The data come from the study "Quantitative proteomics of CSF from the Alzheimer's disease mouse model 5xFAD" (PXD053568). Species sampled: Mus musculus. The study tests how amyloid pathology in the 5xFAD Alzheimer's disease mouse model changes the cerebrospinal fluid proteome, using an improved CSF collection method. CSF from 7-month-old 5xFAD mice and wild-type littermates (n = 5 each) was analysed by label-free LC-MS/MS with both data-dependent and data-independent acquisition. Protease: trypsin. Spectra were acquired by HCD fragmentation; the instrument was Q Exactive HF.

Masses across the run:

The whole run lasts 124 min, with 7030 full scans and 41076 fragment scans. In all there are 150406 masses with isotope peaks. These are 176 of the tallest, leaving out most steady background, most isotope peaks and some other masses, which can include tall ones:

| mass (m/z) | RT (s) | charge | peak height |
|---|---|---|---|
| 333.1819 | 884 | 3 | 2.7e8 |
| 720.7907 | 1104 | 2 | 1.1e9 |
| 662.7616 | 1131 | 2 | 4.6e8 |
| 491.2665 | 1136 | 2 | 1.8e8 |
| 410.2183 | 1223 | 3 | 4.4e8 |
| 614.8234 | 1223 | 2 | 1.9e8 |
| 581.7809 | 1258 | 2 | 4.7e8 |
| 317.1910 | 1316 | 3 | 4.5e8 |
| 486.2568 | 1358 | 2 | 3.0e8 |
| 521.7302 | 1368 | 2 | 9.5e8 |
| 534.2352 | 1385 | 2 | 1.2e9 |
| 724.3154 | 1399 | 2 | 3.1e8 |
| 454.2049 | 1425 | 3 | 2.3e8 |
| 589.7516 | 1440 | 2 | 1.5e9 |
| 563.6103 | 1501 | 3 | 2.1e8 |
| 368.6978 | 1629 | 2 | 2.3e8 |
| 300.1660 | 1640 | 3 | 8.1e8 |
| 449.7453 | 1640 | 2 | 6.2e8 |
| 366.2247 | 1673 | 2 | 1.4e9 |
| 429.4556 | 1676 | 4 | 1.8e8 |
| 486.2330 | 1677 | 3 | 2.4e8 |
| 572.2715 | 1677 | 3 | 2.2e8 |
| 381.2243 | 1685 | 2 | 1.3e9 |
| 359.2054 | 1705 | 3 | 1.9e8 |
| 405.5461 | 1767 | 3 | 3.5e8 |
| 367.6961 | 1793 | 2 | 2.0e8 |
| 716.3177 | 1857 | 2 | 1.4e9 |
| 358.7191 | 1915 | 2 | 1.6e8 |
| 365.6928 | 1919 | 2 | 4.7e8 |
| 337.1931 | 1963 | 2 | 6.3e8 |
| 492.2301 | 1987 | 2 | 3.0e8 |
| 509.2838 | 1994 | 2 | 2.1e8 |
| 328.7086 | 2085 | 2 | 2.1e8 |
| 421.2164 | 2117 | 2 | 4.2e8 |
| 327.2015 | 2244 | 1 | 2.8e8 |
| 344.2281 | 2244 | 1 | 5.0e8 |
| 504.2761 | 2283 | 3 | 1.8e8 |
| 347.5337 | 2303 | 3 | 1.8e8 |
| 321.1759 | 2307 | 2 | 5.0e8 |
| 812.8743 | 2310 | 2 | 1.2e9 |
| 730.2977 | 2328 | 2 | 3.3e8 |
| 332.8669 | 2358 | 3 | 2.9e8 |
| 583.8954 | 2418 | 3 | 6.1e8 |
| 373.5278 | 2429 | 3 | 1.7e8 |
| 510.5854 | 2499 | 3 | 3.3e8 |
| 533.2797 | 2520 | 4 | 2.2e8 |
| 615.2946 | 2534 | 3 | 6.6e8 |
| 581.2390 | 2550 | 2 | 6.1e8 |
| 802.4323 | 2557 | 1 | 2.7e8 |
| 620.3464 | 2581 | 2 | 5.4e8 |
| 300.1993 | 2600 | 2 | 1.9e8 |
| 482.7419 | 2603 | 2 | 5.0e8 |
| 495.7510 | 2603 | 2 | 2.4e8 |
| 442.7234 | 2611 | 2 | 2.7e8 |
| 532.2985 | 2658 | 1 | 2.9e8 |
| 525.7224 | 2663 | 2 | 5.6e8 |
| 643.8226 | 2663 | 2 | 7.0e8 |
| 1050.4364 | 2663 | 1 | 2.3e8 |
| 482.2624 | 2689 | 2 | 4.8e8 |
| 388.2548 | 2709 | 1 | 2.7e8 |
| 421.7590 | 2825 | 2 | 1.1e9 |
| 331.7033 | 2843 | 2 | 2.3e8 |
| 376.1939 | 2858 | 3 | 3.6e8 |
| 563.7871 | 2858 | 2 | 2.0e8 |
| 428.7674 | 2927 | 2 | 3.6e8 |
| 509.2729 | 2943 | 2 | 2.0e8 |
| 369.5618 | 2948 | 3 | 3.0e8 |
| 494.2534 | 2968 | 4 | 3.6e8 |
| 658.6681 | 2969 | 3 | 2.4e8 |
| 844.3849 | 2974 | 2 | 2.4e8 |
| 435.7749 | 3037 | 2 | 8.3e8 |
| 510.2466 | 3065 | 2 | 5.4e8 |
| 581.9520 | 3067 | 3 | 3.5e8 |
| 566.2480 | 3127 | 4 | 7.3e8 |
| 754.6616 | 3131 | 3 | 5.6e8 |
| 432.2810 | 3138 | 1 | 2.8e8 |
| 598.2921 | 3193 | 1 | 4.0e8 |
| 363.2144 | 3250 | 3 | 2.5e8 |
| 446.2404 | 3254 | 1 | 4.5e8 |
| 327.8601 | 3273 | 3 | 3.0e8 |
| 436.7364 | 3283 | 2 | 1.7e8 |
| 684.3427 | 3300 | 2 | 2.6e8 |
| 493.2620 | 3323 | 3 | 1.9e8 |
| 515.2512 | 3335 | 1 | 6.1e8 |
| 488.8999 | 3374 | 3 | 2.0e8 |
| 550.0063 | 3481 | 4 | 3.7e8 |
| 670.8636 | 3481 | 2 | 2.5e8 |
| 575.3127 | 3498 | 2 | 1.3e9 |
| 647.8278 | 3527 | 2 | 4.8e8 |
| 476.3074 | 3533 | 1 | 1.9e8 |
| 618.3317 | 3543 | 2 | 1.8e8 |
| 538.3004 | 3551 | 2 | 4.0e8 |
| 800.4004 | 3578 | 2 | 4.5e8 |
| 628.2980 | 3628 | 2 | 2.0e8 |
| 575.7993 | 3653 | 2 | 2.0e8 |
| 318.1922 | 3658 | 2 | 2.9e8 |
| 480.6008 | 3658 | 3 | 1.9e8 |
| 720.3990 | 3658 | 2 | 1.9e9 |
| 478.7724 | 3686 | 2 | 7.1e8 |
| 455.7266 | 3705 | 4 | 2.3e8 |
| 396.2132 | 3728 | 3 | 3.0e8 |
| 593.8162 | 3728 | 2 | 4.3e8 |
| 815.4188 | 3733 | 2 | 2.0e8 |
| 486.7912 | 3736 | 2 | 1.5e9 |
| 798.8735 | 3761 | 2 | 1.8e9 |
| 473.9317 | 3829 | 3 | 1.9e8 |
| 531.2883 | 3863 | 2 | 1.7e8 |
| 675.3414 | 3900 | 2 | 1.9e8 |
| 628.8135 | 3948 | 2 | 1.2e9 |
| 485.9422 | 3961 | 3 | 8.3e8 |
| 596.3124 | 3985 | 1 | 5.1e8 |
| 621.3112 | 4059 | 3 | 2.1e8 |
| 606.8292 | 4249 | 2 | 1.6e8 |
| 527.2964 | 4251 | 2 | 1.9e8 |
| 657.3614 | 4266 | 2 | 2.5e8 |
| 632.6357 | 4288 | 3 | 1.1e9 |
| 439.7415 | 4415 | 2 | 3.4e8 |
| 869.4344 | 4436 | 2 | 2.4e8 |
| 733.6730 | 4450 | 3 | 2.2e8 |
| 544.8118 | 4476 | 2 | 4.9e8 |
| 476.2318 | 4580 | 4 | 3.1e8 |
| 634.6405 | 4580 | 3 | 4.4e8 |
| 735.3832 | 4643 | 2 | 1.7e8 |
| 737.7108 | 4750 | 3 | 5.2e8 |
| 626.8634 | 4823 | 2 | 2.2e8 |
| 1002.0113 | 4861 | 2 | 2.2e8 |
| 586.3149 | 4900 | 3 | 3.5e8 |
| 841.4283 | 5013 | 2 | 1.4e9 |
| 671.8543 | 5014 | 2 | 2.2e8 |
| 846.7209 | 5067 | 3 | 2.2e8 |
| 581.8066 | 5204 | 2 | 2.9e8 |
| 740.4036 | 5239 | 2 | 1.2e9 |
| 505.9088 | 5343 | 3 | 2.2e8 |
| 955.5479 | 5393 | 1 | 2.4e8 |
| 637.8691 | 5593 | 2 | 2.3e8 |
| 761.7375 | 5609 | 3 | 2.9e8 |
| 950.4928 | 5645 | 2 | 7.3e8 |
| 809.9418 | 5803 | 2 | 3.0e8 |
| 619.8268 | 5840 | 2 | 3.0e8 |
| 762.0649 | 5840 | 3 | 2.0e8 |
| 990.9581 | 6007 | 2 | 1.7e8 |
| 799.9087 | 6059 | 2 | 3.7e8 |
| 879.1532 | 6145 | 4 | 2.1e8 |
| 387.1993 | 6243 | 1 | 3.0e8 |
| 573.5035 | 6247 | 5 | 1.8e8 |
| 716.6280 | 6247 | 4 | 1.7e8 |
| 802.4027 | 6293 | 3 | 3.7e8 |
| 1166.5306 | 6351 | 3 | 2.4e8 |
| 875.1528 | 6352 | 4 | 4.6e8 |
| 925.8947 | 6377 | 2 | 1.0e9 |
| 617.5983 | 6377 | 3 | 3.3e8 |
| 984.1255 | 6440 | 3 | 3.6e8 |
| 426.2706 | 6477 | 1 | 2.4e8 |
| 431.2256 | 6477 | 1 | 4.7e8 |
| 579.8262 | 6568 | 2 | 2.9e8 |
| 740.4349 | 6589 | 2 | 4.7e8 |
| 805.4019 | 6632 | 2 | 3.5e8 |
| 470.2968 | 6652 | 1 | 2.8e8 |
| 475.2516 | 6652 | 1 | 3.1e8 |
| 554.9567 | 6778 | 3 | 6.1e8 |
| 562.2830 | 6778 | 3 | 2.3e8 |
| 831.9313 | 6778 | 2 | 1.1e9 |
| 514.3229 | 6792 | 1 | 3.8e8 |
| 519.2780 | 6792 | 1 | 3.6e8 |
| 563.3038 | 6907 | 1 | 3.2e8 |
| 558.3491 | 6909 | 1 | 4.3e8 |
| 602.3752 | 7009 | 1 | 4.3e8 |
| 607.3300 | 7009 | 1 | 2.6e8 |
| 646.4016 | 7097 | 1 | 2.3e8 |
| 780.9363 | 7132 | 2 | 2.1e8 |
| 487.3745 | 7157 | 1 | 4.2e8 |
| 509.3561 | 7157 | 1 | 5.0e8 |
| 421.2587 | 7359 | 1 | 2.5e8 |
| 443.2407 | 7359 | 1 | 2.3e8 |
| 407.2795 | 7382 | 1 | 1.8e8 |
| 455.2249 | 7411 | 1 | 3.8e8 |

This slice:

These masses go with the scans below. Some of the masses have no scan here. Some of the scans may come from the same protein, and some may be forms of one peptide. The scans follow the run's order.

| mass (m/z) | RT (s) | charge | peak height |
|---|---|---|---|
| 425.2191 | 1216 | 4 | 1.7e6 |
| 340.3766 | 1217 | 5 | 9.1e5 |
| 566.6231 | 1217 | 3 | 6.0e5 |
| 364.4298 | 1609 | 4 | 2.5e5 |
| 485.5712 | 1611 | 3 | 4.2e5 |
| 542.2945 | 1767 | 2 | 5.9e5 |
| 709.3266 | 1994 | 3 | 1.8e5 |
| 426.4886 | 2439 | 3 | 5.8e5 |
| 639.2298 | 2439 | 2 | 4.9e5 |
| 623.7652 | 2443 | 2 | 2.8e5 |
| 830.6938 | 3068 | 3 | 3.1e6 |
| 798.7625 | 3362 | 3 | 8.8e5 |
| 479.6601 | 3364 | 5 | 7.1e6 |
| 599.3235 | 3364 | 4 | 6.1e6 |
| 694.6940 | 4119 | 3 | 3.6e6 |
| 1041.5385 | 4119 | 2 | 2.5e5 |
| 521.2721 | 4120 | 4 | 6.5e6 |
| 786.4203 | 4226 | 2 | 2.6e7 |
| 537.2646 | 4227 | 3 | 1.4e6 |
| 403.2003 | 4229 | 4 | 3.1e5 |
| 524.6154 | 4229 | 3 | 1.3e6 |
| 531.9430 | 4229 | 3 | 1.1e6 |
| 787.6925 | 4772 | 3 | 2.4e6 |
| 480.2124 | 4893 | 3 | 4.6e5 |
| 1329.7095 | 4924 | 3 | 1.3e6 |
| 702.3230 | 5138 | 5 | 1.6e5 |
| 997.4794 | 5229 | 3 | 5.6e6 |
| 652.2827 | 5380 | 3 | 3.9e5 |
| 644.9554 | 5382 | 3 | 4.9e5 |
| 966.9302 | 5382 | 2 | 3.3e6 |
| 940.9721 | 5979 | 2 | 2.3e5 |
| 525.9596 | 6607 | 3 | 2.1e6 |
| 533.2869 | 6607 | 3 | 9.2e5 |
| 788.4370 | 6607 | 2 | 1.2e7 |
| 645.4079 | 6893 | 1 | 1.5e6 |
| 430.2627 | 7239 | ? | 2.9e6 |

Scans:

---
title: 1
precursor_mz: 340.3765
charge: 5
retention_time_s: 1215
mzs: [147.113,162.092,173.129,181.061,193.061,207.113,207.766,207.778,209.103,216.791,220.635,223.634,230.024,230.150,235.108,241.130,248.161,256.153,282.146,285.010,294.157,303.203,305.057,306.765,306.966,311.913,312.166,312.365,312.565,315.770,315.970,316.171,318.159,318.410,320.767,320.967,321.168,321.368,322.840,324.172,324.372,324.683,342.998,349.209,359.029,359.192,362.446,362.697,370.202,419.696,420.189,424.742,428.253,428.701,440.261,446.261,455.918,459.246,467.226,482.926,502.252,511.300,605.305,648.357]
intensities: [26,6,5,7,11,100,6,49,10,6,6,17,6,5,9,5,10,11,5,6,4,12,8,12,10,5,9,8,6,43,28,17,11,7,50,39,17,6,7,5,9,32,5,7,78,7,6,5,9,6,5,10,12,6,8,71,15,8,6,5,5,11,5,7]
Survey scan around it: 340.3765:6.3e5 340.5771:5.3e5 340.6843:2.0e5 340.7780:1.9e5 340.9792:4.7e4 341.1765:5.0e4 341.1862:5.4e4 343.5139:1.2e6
Candidate peptides:
- NM(+15.99)ATRPYSIHAHGVK, secure, 99%
From: Ceruloplasmin (Cp, Q61147)
Annotated peaks:
147.11 y_1
216.79 y_6(3+)
220.64 y_4(2+)
256.15 y_5(2+)
303.20 y_3
316.17 y_6-NH3(2+)
324.68 y_6(2+)
370.20 y_10(3+)
424.74 y_8(2+)
440.26 y_4
455.92 y_12(3+)
511.30 y_5
648.36 y_6

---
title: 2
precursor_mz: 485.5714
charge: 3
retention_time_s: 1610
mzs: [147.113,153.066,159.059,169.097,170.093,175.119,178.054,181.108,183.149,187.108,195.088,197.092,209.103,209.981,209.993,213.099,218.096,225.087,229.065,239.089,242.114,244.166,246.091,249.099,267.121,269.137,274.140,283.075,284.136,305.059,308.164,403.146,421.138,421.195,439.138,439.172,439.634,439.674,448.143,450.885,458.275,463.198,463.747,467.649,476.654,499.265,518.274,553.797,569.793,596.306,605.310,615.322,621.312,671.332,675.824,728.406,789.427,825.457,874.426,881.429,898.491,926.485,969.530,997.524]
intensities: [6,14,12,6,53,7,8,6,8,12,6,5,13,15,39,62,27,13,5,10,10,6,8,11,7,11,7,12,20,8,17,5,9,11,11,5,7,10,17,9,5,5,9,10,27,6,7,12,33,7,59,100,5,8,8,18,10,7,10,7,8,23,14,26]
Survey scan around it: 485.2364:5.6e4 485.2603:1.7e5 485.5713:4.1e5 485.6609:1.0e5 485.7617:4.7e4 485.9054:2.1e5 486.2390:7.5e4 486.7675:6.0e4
Candidate peptides:
- NMATRPYSIHAHG, secure, 99%
From: Ceruloplasmin (Cp, Q61147)
Annotated peaks:
195.09 y_2-H2O
213.10 y_2
218.10 a_2
229.07 b_2-NH3
246.09 b_2
284.14 y_3
421.20 y_4
518.27 internal-TRPY
569.79 y_10(2+)
596.31 y_11-H2O(2+)
605.31 y_11(2+)
621.31 y_6
671.33 b_6
881.43 y_8

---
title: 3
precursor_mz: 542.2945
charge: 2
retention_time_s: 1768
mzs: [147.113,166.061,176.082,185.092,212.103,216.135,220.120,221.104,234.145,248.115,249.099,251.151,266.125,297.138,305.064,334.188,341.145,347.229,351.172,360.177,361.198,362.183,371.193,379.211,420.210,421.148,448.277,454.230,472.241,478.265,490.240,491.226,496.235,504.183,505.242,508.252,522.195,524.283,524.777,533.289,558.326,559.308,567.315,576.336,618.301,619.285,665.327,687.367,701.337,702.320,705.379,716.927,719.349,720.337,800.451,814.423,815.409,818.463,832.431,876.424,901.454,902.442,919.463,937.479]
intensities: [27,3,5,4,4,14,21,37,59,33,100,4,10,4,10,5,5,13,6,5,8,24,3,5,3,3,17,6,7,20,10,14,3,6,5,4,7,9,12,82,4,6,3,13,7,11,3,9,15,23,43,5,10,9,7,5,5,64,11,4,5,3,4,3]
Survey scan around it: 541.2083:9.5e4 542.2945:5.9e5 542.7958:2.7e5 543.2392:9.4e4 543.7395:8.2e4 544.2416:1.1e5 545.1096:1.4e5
Candidate peptides:
- QHIEAKTEK, favoured, 75%
- something else, outside chance, 25%
Annotated peaks:
147.11 y_1
248.12 b_2-H2O
249.10 b_2-NH3
251.15 internal-HI
266.13 b_2
360.18 y_3-NH3
361.20 b_3-H2O
362.18 b_3-NH3
379.21 b_3
478.27 y_8(2+)
490.24 b_4-H2O
491.23 b_4-NH3
508.25 b_4
533.29 precursor-H2O(2+)
558.33 y_5-H2O
559.31 y_5-NH3
576.34 y_5
687.37 y_6-H2O
705.38 y_6
800.45 y_7-H2O
818.46 y_7
919.46 b_8-H2O
937.48 b_8

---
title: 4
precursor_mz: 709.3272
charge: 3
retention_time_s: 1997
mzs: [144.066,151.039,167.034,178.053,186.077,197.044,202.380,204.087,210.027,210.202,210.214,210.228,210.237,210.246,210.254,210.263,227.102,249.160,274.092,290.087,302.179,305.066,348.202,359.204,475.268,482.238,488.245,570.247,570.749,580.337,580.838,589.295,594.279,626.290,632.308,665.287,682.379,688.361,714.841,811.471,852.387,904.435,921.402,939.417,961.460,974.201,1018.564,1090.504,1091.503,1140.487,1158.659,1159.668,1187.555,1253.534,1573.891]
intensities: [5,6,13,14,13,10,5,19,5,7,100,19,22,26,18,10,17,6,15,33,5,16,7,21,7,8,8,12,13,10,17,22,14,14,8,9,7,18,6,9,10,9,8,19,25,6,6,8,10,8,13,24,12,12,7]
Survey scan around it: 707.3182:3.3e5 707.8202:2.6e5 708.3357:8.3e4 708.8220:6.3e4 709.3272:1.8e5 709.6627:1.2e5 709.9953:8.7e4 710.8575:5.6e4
Candidate peptides:
- SSAHVGSPESPEGSEVTEPSR, secure, 99%
From: Disintegrin and metalloproteinase domain-containing protein 11 (Adam11, Q9R1V4)
Annotated peaks:
359.20 y_3
482.24 b_5
488.25 y_4
589.30 y_5
594.28 y_11(2+)
626.29 b_7
688.36 y_6
852.39 b_9
904.44 y_8
921.40 b_10-H2O
939.42 b_10
961.46 y_9
1090.50 y_10
1091.50 y_10 M+1
1187.56 y_11

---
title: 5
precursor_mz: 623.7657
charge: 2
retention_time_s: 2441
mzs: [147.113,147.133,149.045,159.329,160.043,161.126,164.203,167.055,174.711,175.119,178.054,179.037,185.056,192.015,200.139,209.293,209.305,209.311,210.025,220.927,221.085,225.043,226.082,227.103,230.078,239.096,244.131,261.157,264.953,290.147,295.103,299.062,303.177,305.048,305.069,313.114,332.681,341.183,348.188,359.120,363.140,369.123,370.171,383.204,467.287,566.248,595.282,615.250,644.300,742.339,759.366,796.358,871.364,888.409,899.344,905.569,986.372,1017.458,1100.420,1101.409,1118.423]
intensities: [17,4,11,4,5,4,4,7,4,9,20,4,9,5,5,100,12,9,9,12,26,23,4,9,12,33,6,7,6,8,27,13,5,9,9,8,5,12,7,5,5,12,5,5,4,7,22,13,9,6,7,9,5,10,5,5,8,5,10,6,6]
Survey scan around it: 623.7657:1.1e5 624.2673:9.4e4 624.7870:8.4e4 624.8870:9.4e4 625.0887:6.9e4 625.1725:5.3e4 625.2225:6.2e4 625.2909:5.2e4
Candidate peptides:
- DNEEFLESNK with a sodium ion in place of a proton (+21.982 Da) (unlocalised), probable, 90%
From: Ceruloplasmin (Cp, Q61147)
Annotated peaks:
147.11 y_1
230.08 b_2
244.13 y_2-NH3
261.16 y_2
348.19 y_3
359.12 b_3
566.25 y_9(2+)
615.25 precursor-NH3(2+)
742.34 y_6-NH3
759.37 y_6
888.41 y_7
899.34 b_7
986.37 b_8
1017.46 y_8
1100.42 b_9

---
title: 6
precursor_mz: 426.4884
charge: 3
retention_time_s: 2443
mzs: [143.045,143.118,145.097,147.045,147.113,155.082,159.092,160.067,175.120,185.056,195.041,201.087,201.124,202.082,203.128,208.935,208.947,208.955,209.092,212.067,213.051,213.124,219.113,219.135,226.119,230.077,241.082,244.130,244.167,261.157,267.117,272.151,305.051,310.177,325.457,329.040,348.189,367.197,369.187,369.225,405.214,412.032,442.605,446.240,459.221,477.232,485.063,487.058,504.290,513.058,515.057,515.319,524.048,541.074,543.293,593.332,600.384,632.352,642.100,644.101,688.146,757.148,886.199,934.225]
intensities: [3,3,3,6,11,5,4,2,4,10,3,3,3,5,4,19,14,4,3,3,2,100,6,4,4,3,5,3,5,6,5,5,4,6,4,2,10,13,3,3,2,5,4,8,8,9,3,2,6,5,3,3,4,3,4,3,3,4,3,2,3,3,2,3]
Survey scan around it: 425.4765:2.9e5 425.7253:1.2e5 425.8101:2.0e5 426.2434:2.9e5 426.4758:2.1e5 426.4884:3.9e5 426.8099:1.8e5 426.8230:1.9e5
Relative to scan 5, the neutral mass is about 30.93 Da heavier. The peaks in common include that scan's b_2, y_1, y_2 and y_3.
Candidate peptides:
- DNEEFLESNK and an iron(III) ion in place of three protons (+52.911 Da), position not fixed by the fragments, probable, 90%
From: Ceruloplasmin (Cp, Q61147)
Annotated peaks:
147.11 y_1
202.08 a_2
212.07 b_2-H2O
213.05 b_2-NH3
230.08 b_2
244.13 y_2-NH3
261.16 y_2
348.19 y_3
412.03 b_3
459.22 y_4-H2O
477.23 y_4
524.05 b_4-NH3
541.07 b_4
688.15 b_5

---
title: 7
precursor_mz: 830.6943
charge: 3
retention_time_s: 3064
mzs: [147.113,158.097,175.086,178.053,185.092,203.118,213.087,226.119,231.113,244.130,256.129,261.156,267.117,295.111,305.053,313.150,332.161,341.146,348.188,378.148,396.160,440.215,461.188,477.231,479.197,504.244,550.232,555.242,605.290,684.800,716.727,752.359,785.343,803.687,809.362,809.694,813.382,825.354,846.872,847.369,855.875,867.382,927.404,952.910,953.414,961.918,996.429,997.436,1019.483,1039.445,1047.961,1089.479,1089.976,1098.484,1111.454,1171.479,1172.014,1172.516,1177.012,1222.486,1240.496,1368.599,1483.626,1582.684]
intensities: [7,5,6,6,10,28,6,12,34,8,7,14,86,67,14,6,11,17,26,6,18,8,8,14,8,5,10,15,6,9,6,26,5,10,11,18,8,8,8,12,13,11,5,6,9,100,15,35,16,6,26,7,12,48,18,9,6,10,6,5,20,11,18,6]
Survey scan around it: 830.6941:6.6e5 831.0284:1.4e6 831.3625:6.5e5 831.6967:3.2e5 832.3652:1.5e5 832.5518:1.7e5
Candidate peptides:
- M(+15.99)FTTAPDQVDKEDEDFQESNK, secure, 99%
From: Ceruloplasmin (Cp, Q61147)
Annotated peaks:
147.11 y_1
185.09 internal-PD-CO
213.09 internal-PD
231.11 b_2-CH4SO
244.13 y_2-NH3
261.16 y_2
267.12 a_2
295.11 b_2
332.16 b_3-CH4SO
341.15 internal-PDQ
348.19 y_3
378.15 b_3-H2O
396.16 b_3
440.22 internal-PDQV
477.23 y_4
479.20 b_4-H2O
504.24 b_5-CH4SO
550.23 b_5-H2O
555.24 internal-PDQVD
605.29 y_5
684.80 y_11(2+)
752.36 y_6
809.36 precursor-CH4SO(3+)
809.69 precursor-CH4SO(3+) M+1
846.87 y_14-H2O(2+)
847.37 y_14-NH3(2+)
855.88 y_14(2+)
867.38 y_7
952.91 y_16-H2O(2+)
953.41 y_16-H2O(2+) M+1
961.92 y_16(2+)
996.43 y_8
997.44 y_17(2+)
1039.45 y_18-NH3(2+)
1047.96 y_18(2+)
1089.48 y_19-H2O(2+)
1089.98 y_19-NH3(2+)
1098.48 y_19(2+)
1111.45 y_9
1172.01 y_20(2+)
1172.52 y_20(2+) M+1
1222.49 y_10-H2O
1240.50 y_10
1368.60 y_11
1483.63 y_12
1582.68 y_13

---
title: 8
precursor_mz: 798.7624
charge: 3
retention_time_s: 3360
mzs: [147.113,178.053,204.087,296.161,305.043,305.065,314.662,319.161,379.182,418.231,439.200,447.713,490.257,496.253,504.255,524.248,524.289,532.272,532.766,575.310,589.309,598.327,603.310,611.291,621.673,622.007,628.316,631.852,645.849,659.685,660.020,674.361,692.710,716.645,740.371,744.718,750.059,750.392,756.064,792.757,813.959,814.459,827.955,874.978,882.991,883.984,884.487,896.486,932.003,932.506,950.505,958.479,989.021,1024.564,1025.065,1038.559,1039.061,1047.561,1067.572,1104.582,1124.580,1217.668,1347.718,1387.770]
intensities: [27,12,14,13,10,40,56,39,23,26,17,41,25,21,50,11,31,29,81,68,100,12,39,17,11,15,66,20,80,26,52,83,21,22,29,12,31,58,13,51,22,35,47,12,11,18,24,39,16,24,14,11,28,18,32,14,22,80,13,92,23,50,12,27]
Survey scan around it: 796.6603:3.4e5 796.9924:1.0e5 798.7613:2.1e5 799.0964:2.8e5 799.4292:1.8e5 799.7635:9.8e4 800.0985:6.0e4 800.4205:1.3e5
Candidate peptides:
- RRAEDEHLGILGPPIHANVGDK, secure, 99%
From: Ceruloplasmin (Cp, Q61147)
Annotated peaks:
147.11 y_1
314.66 b_5(2+)
319.16 y_3
379.18 b_6(2+)
418.23 y_4
439.20 b_7-NH3(2+)
447.71 b_7(2+)
504.26 b_8(2+)
524.25 b_9-NH3(2+)
532.27 y_5
532.77 b_9(2+)
589.31 b_10(2+)
603.31 y_6
611.29 b_5-NH3
628.32 b_5
645.85 b_11(2+)
674.36 b_12(2+)
740.37 y_7
792.76 precursor-H2O(3+)
827.96 b_15(2+)
874.98 y_17-H2O(2+)
883.98 y_17(2+)
884.49 y_17(2+) M+1
896.49 b_16(2+)
932.00 b_17(2+)
932.51 b_17(2+) M+1
950.51 y_9
989.02 b_18(2+)
1038.56 b_19(2+)
1039.06 b_19(2+) M+1
1047.56 y_10
1104.58 y_11
1124.58 b_21(2+)
1217.67 y_12
1347.72 b_12
1387.77 y_14

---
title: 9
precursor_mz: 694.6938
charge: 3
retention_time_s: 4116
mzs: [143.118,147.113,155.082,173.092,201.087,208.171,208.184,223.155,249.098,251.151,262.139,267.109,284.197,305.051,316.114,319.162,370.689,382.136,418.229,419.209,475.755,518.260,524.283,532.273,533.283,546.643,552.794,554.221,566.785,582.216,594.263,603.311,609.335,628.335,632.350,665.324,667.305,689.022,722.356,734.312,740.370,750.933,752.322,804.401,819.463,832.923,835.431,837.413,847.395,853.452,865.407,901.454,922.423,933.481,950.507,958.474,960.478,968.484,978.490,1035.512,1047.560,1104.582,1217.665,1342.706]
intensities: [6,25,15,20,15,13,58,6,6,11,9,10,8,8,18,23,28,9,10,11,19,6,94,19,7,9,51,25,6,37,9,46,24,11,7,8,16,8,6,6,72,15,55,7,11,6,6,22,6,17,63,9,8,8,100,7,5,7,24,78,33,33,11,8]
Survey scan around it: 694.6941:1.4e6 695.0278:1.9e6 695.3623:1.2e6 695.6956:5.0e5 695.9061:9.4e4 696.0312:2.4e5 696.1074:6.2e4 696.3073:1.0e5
Against scan 8, the neutral mass is about 312.21 Da lighter. Shared peaks include scan 8's y_4, y_5, y_6, y_7, y_9, y_10, y_11 and y_12. Moved by the same mass, divided by the ion's charge: that scan's b_5 to 316.11 (b_3 here), b_12 to 1035.51 (b_10 here), b_12(2+) to 518.26 (b_10(2+) here), b_18(2+) to 832.92 (b_16(2+) here), b_21(2+) to 968.48 (b_19(2+) here).
Candidate peptides:
- AEDEHLGILGPPIHANVGDK, secure, 99%
From: Ceruloplasmin (Cp, Q61147)
Annotated peaks:
147.11 y_1
155.08 internal-GP
173.09 a_2
201.09 b_2
223.16 internal-HL-CO
249.10 internal-EH-H2O
251.15 internal-HL
262.14 y_2
267.11 internal-EH
284.20 internal-LGI
316.11 b_3
319.16 y_3
370.69 y_7(2+)
382.14 internal-DEH
418.23 y_4
475.76 y_9(2+)
518.26 b_10(2+)
524.28 y_10(2+)
532.27 y_5
533.28 internal-PIHAN
552.79 y_11(2+)
554.22 a_5
566.79 b_11(2+)
582.22 b_5
603.31 y_6
609.34 y_12(2+)
632.35 internal-PIHANV
689.02 precursor-NH3(3+)
722.36 y_7-H2O
734.31 b_7-H2O
740.37 y_7
750.93 y_15(2+)
752.32 b_7
819.46 y_16(2+)
832.92 b_16(2+)
837.41 a_8
847.40 b_8-H2O
853.45 y_8
865.41 b_8
933.48 y_9-NH3
950.51 y_9
960.48 b_9-H2O
968.48 b_19(2+)
978.49 b_9
1035.51 b_10
1047.56 y_10
1104.58 y_11
1217.67 y_12
1342.71 b_13

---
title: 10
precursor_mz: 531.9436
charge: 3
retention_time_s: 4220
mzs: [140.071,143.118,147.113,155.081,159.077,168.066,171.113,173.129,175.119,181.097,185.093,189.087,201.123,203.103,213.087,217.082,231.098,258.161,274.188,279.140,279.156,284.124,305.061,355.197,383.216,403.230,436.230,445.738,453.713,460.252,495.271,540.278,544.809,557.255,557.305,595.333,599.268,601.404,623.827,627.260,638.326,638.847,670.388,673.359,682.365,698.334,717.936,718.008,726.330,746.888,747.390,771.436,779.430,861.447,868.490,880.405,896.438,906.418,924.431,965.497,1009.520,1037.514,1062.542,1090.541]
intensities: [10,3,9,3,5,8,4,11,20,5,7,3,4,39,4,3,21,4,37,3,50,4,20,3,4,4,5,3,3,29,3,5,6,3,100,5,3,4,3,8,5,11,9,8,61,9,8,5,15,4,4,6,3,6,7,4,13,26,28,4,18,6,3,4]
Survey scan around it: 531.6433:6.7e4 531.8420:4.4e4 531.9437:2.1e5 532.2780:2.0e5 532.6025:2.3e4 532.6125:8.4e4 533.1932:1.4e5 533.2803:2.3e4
Candidate peptides: no peptide assigned

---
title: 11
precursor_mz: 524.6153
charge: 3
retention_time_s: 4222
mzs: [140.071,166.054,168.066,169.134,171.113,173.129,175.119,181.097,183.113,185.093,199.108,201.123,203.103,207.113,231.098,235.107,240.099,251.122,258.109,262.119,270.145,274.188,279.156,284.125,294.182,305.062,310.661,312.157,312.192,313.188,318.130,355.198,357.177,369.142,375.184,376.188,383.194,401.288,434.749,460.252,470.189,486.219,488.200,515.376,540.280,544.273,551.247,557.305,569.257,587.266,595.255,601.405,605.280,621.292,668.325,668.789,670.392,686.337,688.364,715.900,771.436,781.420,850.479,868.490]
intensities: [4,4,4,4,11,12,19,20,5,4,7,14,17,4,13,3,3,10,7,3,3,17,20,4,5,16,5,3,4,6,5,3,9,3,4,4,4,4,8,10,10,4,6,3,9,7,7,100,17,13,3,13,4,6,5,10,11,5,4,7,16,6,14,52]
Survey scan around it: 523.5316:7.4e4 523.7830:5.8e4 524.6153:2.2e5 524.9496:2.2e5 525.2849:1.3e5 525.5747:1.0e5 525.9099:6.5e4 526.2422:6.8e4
Candidate peptides:
- TESSTVVPTLPGEVR, secure, 99%
From: Ceruloplasmin (Cp, Q61147)
Annotated peaks:
171.11 internal-PT-CO
173.13 internal-TV-CO
175.12 y_1
181.10 internal-PT-H2O
183.11 internal-TV-H2O
199.11 internal-PT
201.12 internal-TV
203.10 a_2
231.10 b_2
274.19 y_2
279.16 y_5(2+)
284.13 internal-PGE
294.18 internal-PTL-H2O
312.19 internal-PTL
318.13 b_3
383.19 internal-PGEV
434.75 y_8(2+)
460.25 y_4
488.20 b_5-H2O
540.28 y_5-NH3
557.31 y_5
587.27 b_6-H2O
605.28 b_6
670.39 y_6
686.34 b_7-H2O
771.44 y_7
850.48 y_8-H2O
868.49 y_8

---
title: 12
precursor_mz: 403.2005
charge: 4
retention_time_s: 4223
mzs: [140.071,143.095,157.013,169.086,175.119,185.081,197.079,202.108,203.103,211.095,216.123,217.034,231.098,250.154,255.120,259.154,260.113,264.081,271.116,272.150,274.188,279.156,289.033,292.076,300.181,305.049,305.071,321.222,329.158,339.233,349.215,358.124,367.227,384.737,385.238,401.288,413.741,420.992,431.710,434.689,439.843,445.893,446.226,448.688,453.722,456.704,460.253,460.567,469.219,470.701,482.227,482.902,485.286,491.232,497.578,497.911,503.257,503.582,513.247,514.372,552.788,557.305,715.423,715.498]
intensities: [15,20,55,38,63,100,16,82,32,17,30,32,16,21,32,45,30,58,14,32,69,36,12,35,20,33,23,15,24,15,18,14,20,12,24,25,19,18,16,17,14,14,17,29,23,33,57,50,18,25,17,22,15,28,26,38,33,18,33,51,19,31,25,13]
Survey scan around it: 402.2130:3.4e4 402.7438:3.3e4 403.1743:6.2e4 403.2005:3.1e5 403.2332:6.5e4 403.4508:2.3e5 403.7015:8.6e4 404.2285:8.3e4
Candidate peptides: not identified

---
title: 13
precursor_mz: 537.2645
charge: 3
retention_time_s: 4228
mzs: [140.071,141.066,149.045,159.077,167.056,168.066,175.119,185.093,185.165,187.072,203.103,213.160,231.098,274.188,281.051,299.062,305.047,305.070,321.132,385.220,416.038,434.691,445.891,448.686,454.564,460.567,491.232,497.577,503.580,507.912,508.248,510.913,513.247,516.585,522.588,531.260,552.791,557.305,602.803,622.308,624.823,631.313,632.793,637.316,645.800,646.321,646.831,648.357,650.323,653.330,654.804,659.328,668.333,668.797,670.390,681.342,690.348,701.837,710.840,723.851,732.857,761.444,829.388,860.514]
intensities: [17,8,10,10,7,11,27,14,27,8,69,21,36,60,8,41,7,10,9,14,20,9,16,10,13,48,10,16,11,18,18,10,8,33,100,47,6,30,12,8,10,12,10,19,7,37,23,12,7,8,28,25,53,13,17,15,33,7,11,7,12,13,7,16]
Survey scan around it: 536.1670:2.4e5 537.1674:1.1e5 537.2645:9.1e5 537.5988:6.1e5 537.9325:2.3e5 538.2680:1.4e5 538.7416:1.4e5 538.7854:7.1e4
Candidate peptides: no confident match

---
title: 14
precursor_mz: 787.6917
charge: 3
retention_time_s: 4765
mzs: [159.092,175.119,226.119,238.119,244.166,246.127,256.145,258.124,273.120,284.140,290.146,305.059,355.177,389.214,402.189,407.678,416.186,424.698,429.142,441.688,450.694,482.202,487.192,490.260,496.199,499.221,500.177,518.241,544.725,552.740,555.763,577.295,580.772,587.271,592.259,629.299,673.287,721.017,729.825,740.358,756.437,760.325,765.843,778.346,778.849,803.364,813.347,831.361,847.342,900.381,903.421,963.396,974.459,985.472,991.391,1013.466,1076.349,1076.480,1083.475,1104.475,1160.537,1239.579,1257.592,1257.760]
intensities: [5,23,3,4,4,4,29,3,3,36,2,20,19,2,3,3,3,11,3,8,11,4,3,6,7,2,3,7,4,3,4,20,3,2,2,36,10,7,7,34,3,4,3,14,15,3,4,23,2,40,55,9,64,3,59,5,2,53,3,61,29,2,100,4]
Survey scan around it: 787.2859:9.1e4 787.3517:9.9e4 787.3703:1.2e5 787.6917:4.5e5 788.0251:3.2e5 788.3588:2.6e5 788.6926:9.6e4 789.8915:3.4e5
Candidate peptides:
- SGAGREDSAC(+57.02)IPWAYYSTVDR, secure, 99%
From: Ceruloplasmin (Cp, Q61147)
Annotated peaks:
159.09 W immonium
175.12 y_1
256.15 internal-PW-CO
258.12 internal-WA
273.12 b_4
284.14 internal-PW
290.15 y_2
355.18 internal-PWA
389.21 y_3
416.19 b_9(2+)
487.19 b_10-H2O(2+)
490.26 y_4
496.20 b_10(2+)
518.24 internal-PWAY
552.74 b_11(2+)
577.30 y_5
580.77 y_9(2+)
592.26 b_12-H2O(2+)
629.30 y_10(2+)
673.29 b_7
729.83 b_14(2+)
740.36 y_6
760.33 b_8
803.36 a_9
813.35 b_9-H2O
831.36 b_9
903.42 y_7
963.40 a_10
974.46 y_8
991.39 b_10
1076.48 a_11
1104.48 b_11
1160.54 y_9
1239.58 y_10-H2O
1257.59 y_10

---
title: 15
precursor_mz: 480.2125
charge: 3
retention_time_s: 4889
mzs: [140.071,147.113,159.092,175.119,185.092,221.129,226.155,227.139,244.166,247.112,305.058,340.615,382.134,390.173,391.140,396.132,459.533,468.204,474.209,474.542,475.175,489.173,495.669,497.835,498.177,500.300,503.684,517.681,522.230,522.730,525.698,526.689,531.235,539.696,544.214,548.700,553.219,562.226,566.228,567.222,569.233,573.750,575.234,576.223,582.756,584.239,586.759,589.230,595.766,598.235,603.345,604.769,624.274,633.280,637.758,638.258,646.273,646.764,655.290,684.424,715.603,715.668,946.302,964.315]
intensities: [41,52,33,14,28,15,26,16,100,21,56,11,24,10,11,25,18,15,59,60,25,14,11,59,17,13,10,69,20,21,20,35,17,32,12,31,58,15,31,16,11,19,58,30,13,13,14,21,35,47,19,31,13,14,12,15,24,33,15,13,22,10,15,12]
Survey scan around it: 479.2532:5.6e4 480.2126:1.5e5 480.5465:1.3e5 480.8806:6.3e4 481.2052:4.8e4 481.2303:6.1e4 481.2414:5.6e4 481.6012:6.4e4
Candidate peptides:
- ETFTYEWTVPK plus a calcium ion in place of two protons (+37.947 Da), site not determined, probable, 90%
From: Ceruloplasmin (Cp, Q61147)
Annotated peaks:
147.11 y_1
159.09 W immonium
226.16 y_2-H2O
227.14 y_2-NH3
244.17 y_2
390.17 y_6-H2O(2+)
474.21 precursor-H2O(3+)
474.54 precursor-NH3(3+)
522.23 y_8-H2O(2+)
522.73 y_8-H2O(2+) M+1
531.24 y_8(2+)
595.77 y_9-H2O(2+)
604.77 y_9(2+)
624.27 b_5-H2O
655.29 y_10(2+)

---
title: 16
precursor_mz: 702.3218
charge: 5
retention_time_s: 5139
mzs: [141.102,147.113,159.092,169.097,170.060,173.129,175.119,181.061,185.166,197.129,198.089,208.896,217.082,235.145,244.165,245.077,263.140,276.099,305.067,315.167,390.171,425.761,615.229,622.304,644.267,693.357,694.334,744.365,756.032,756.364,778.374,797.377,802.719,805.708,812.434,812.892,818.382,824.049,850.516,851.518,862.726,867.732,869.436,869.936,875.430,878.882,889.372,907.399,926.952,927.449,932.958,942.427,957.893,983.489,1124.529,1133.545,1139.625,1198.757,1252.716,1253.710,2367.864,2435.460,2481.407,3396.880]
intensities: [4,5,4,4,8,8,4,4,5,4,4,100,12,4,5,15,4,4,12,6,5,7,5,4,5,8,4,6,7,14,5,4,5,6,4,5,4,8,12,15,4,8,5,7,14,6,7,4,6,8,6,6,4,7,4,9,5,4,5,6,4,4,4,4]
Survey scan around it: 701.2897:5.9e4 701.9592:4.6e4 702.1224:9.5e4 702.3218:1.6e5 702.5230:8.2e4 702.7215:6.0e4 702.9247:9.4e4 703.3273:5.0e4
Candidate peptides:
- DEVNWYVMGM(+15.99)GNEIDLHTVHFHGHSFQYK at M+1, uncertain, 50%
- DEVNWYVM(+15.99)GMGNEIDLHTVHFHGHSFQYK at M+1, uncertain, 40%
Same sequence; the site is what is uncertain.
From: Ceruloplasmin (Cp, Q61147)
Annotated peaks for the leading candidate:
147.11 y_1
159.09 W immonium
217.08 a_2
245.08 b_2
644.27 b_5
744.37 y_12(2+)
756.03 y_19(3+)
756.36 y_19(3+) M+1
812.89 y_13(2+)
824.05 y_21(3+)
867.73 y_22(3+)
869.44 y_14(2+)
869.94 y_14(2+) M+1
889.37 b_7-NH3
926.95 y_15(2+)
927.45 y_15(2+) M+1
983.49 y_16(2+)
1124.53 y_19-H2O(2+)
1133.55 y_19(2+)

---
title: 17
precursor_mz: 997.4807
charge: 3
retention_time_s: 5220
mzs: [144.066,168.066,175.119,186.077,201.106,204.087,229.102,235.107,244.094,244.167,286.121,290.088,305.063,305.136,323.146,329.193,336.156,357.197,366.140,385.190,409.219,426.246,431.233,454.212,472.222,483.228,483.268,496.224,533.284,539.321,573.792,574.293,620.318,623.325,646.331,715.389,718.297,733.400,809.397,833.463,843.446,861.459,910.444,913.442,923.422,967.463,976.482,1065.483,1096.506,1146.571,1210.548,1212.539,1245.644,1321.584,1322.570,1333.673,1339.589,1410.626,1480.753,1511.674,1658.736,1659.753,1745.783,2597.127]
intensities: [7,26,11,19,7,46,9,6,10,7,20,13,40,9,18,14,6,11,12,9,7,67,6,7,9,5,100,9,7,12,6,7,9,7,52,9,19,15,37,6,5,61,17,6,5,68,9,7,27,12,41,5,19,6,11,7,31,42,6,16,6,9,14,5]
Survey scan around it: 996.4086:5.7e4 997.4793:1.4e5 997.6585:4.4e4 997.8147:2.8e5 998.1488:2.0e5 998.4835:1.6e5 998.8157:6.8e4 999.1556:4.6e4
Candidate peptides:
- GQHPLSIQPMGVSFTAENEGTYYGPPGR, secure, 99%
From: Ceruloplasmin (Cp, Q61147)
Annotated peaks:
175.12 y_1
201.11 internal-PM-CO
229.10 internal-PM
235.11 internal-SF
244.09 internal-EN
286.12 internal-PMG
305.14 b_3-H2O
323.15 b_3
329.19 y_3
336.16 internal-SFT
385.19 internal-PMGV
409.22 y_4-NH3
426.25 y_4
431.23 b_8(2+)
472.22 internal-PMGVS
483.27 y_5
533.28 b_5
539.32 internal-PLSIQ
573.79 b_11(2+)
574.29 b_11(2+) M+1
620.32 b_6
623.33 b_12(2+)
646.33 y_6
715.39 b_7-H2O
733.40 b_7
809.40 y_7
833.46 a_8
843.45 b_8-H2O
861.46 b_8
910.44 y_8
967.46 y_9
1065.48 y_20(2+)
1096.51 y_10
1146.57 b_11
1210.55 y_11
1245.64 b_12
1321.58 y_12-H2O
1322.57 y_12-NH3
1339.59 y_12
1410.63 y_13
1511.67 y_14
1658.74 y_15
1659.75 y_15 M+1
1745.78 y_16

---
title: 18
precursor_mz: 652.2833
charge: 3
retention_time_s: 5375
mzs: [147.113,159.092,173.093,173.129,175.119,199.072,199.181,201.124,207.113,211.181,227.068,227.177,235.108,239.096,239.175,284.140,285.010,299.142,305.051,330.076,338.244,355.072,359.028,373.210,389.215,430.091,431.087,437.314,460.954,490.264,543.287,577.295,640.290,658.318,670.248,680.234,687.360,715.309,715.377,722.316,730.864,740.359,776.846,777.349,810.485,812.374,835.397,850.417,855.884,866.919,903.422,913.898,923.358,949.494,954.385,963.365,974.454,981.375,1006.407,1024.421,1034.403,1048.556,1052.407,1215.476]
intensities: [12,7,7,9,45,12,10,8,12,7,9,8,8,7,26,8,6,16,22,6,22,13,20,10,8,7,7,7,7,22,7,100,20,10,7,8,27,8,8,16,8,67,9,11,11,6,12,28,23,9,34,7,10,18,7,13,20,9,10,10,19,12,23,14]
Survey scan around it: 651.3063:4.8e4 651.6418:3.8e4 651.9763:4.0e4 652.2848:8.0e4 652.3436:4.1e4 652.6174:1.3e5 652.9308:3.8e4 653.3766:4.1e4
Candidate peptides: no peptide assigned

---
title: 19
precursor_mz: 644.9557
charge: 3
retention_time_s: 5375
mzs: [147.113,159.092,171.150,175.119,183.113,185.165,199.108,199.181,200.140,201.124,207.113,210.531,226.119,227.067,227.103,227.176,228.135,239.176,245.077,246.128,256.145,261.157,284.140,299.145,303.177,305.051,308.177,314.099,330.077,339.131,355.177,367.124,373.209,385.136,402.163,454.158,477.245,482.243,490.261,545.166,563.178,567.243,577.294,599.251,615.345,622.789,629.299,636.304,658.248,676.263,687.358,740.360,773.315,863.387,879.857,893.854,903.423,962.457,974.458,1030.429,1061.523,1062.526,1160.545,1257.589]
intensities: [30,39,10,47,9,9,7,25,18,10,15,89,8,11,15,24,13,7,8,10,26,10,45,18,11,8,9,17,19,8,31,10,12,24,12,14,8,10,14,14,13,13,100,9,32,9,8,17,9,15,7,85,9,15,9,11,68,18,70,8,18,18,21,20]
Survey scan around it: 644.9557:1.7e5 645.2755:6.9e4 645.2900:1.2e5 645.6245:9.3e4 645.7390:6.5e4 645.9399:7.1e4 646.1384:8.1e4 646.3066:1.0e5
Relative to scan 14, the neutral mass is about 428.21 Da lighter. Shared peaks include that scan's y_4, y_5, y_6, y_7, y_8, y_9, y_10 and y_10(2+). Moved by the same mass: that scan's b_7 to 245.08 (b_2 here), b_10 to 563.18 (b_5 here), b_11 to 676.26 (b_6 here).
Candidate peptides:
- EDSAC(+57.02)IPWAYYSTVDR, secure, 99%
From: Ceruloplasmin (Cp, Q61147)
Annotated peaks:
159.09 W immonium
175.12 y_1
183.11 internal-TV-H2O
201.12 internal-TV
227.07 b_2-H2O
245.08 b_2
256.15 internal-PW-CO
284.14 internal-PW
314.10 b_3-H2O
355.18 internal-PWA
385.14 b_4-H2O
490.26 y_4
545.17 b_5-H2O
563.18 b_5
577.29 y_5
629.30 y_10(2+)
658.25 b_6-H2O
676.26 b_6
740.36 y_6
773.32 b_7
903.42 y_7
974.46 y_8
1030.43 b_9
1160.55 y_9
1257.59 y_10

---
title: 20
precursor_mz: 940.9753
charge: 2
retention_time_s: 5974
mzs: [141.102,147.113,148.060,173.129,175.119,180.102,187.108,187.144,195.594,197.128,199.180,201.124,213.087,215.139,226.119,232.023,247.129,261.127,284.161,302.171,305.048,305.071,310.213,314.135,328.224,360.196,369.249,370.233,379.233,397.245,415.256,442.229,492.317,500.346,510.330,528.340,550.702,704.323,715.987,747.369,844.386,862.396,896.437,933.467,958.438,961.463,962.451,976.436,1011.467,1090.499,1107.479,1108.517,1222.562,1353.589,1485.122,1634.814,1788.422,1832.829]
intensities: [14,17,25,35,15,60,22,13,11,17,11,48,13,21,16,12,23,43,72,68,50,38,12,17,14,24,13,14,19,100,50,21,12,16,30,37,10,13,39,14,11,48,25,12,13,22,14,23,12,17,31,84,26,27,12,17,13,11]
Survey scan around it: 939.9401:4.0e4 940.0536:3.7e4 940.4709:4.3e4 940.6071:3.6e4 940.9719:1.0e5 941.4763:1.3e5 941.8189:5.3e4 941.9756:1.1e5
Candidate peptides:
- SLTLLMNPDTKGTFDVE, secure, 99%
From: Ceruloplasmin (Cp, Q61147)
Annotated peaks:
148.06 y_1
173.13 a_2
187.14 internal-LT-CO
197.13 internal-LT-H2O
201.12 b_2
213.09 internal-PD
215.14 internal-LT
247.13 y_2
284.16 b_3-H2O
302.17 b_3
310.21 internal-LTL-H2O
314.14 internal-PDT
328.22 internal-LTL
397.25 b_4-H2O
415.26 b_4
442.23 internal-PDTK
500.35 a_5
510.33 b_5-H2O
528.34 b_5
896.44 y_8
1011.47 y_9
1090.50 y_10-H2O
1108.52 y_10
1222.56 y_11
1634.81 b_15

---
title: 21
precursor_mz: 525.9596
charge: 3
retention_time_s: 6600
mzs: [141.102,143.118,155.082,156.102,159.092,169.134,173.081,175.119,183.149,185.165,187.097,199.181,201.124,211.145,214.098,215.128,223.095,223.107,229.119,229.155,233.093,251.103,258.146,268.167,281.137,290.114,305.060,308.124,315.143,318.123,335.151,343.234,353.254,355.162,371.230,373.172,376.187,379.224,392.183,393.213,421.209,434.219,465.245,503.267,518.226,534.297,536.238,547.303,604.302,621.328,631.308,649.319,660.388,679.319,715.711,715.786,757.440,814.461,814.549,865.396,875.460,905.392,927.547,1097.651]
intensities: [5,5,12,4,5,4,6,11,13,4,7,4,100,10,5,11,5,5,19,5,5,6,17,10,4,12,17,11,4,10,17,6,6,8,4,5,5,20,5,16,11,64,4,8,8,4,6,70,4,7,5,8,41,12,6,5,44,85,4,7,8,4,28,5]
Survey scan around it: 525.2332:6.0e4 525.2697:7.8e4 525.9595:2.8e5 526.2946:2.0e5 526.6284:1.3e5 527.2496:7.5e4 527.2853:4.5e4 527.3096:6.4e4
Candidate peptides:
- DLYSGLIGPLIVC(+57.02)R, secure, 99%
From: Ceruloplasmin (Cp, Q61147)
Annotated peaks:
155.08 internal-GP
175.12 y_1
183.15 internal-PL-CO
201.12 a_2
211.15 internal-PL
223.11 internal-YS-CO
229.12 b_2
233.09 internal-YS-H2O
251.10 internal-YS
258.15 internal-SGL
268.17 internal-IGP
290.11 internal-YSG-H2O
308.12 internal-YSG
318.12 y_2-NH3
335.15 y_2
371.23 internal-SGLI
379.22 y_6(2+)
392.18 b_3
421.21 internal-LYSG
434.22 y_3
518.23 b_5-H2O
536.24 b_5
547.30 y_4
621.33 a_6
631.31 b_6-H2O
649.32 b_6
660.39 y_5
757.44 y_6
814.46 y_7
927.55 y_8
1097.65 y_10

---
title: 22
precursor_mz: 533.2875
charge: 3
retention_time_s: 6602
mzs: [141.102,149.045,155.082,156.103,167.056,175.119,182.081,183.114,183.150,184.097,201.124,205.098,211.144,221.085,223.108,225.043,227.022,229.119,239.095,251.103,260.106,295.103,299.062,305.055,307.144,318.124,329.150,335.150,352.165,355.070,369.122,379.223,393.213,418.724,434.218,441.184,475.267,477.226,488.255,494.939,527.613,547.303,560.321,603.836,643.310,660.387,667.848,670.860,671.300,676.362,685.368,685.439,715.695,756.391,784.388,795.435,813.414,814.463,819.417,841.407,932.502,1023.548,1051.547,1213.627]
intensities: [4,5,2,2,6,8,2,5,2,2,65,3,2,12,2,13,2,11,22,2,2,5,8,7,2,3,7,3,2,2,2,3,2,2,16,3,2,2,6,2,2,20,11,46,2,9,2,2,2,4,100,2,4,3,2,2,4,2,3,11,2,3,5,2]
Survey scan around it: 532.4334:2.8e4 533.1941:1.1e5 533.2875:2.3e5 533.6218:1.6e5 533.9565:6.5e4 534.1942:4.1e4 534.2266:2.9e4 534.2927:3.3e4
Candidate peptides: no confident match

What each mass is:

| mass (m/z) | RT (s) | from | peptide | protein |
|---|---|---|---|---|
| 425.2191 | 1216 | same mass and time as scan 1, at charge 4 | NM(+15.99)ATRPYSIHAHGVK | Cp |
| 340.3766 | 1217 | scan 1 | NM(+15.99)ATRPYSIHAHGVK | Cp |
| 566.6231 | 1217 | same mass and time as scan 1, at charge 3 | NM(+15.99)ATRPYSIHAHGVK | Cp |
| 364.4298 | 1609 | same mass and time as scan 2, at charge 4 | NMATRPYSIHAHG | Cp |
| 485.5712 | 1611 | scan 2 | NMATRPYSIHAHG | Cp |
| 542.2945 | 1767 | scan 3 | QHIEAKTEK (uncertain) | - |
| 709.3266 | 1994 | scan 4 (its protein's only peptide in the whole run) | SSAHVGSPESPEGSEVTEPSR | Adam11 (rests on one peptide) |
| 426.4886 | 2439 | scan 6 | DNEEFLESNK + an iron(III) ion in place of three protons (+52.911 Da) (site open) | Cp |
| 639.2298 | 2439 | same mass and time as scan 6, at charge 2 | DNEEFLESNK with an iron(III) ion in place of three protons (+52.911 Da) (unlocalised) | Cp |
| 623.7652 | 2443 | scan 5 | DNEEFLESNK and a sodium ion in place of a proton (+21.982 Da), position not fixed by the fragments | Cp |
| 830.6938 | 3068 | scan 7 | M(+15.99)FTTAPDQVDKEDEDFQESNK | Cp |
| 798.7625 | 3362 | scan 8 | RRAEDEHLGILGPPIHANVGDK | Cp |
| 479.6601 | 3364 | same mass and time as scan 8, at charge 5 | RRAEDEHLGILGPPIHANVGDK | Cp |
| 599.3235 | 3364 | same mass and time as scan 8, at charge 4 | RRAEDEHLGILGPPIHANVGDK | Cp |
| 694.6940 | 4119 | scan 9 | AEDEHLGILGPPIHANVGDK | Cp |
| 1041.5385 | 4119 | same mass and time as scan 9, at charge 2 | AEDEHLGILGPPIHANVGDK | Cp |
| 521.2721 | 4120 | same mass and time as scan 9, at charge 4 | AEDEHLGILGPPIHANVGDK | Cp |
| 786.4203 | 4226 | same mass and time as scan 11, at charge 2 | TESSTVVPTLPGEVR | Cp |
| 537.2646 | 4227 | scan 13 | not assigned | - |
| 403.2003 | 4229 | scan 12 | not assigned | - |
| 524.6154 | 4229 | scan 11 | TESSTVVPTLPGEVR | Cp |
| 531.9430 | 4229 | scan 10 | not assigned | - |
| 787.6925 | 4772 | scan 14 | SGAGREDSAC(+57.02)IPWAYYSTVDR | Cp |
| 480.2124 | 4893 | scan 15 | ETFTYEWTVPK with a calcium ion in place of two protons (+37.947 Da); the site is not settled | Cp |
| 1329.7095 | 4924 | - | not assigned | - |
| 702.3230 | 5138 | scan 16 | DEVNWYVMGM(+15.99)GNEIDLHTVHFHGHSFQYK at M+1 (site uncertain) | Cp |
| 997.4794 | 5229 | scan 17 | GQHPLSIQPMGVSFTAENEGTYYGPPGR | Cp |
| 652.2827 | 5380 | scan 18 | not assigned | - |
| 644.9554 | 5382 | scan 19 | EDSAC(+57.02)IPWAYYSTVDR | Cp |
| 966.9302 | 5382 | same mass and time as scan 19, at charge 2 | EDSAC(+57.02)IPWAYYSTVDR | Cp |
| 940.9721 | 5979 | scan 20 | SLTLLMNPDTKGTFDVE | Cp |
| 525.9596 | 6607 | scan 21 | DLYSGLIGPLIVC(+57.02)R | Cp |
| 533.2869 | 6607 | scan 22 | not assigned | - |
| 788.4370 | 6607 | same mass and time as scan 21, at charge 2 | DLYSGLIGPLIVC(+57.02)R | Cp |
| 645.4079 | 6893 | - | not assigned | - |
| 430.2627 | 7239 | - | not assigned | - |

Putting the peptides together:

- Scans 1, 2, 5, 6, 7, 8, 9, 11, 14, 15, 16, 17, 19, 20 and 21: 14 peptides of Ceruloplasmin (Cp, Q61147). These scans cover residues 468-495, 508-518, 594-614, 677-693, 793-814, 821-850, 860-880, 883-896, 943-952 and 973-1001 of its 1061 residues.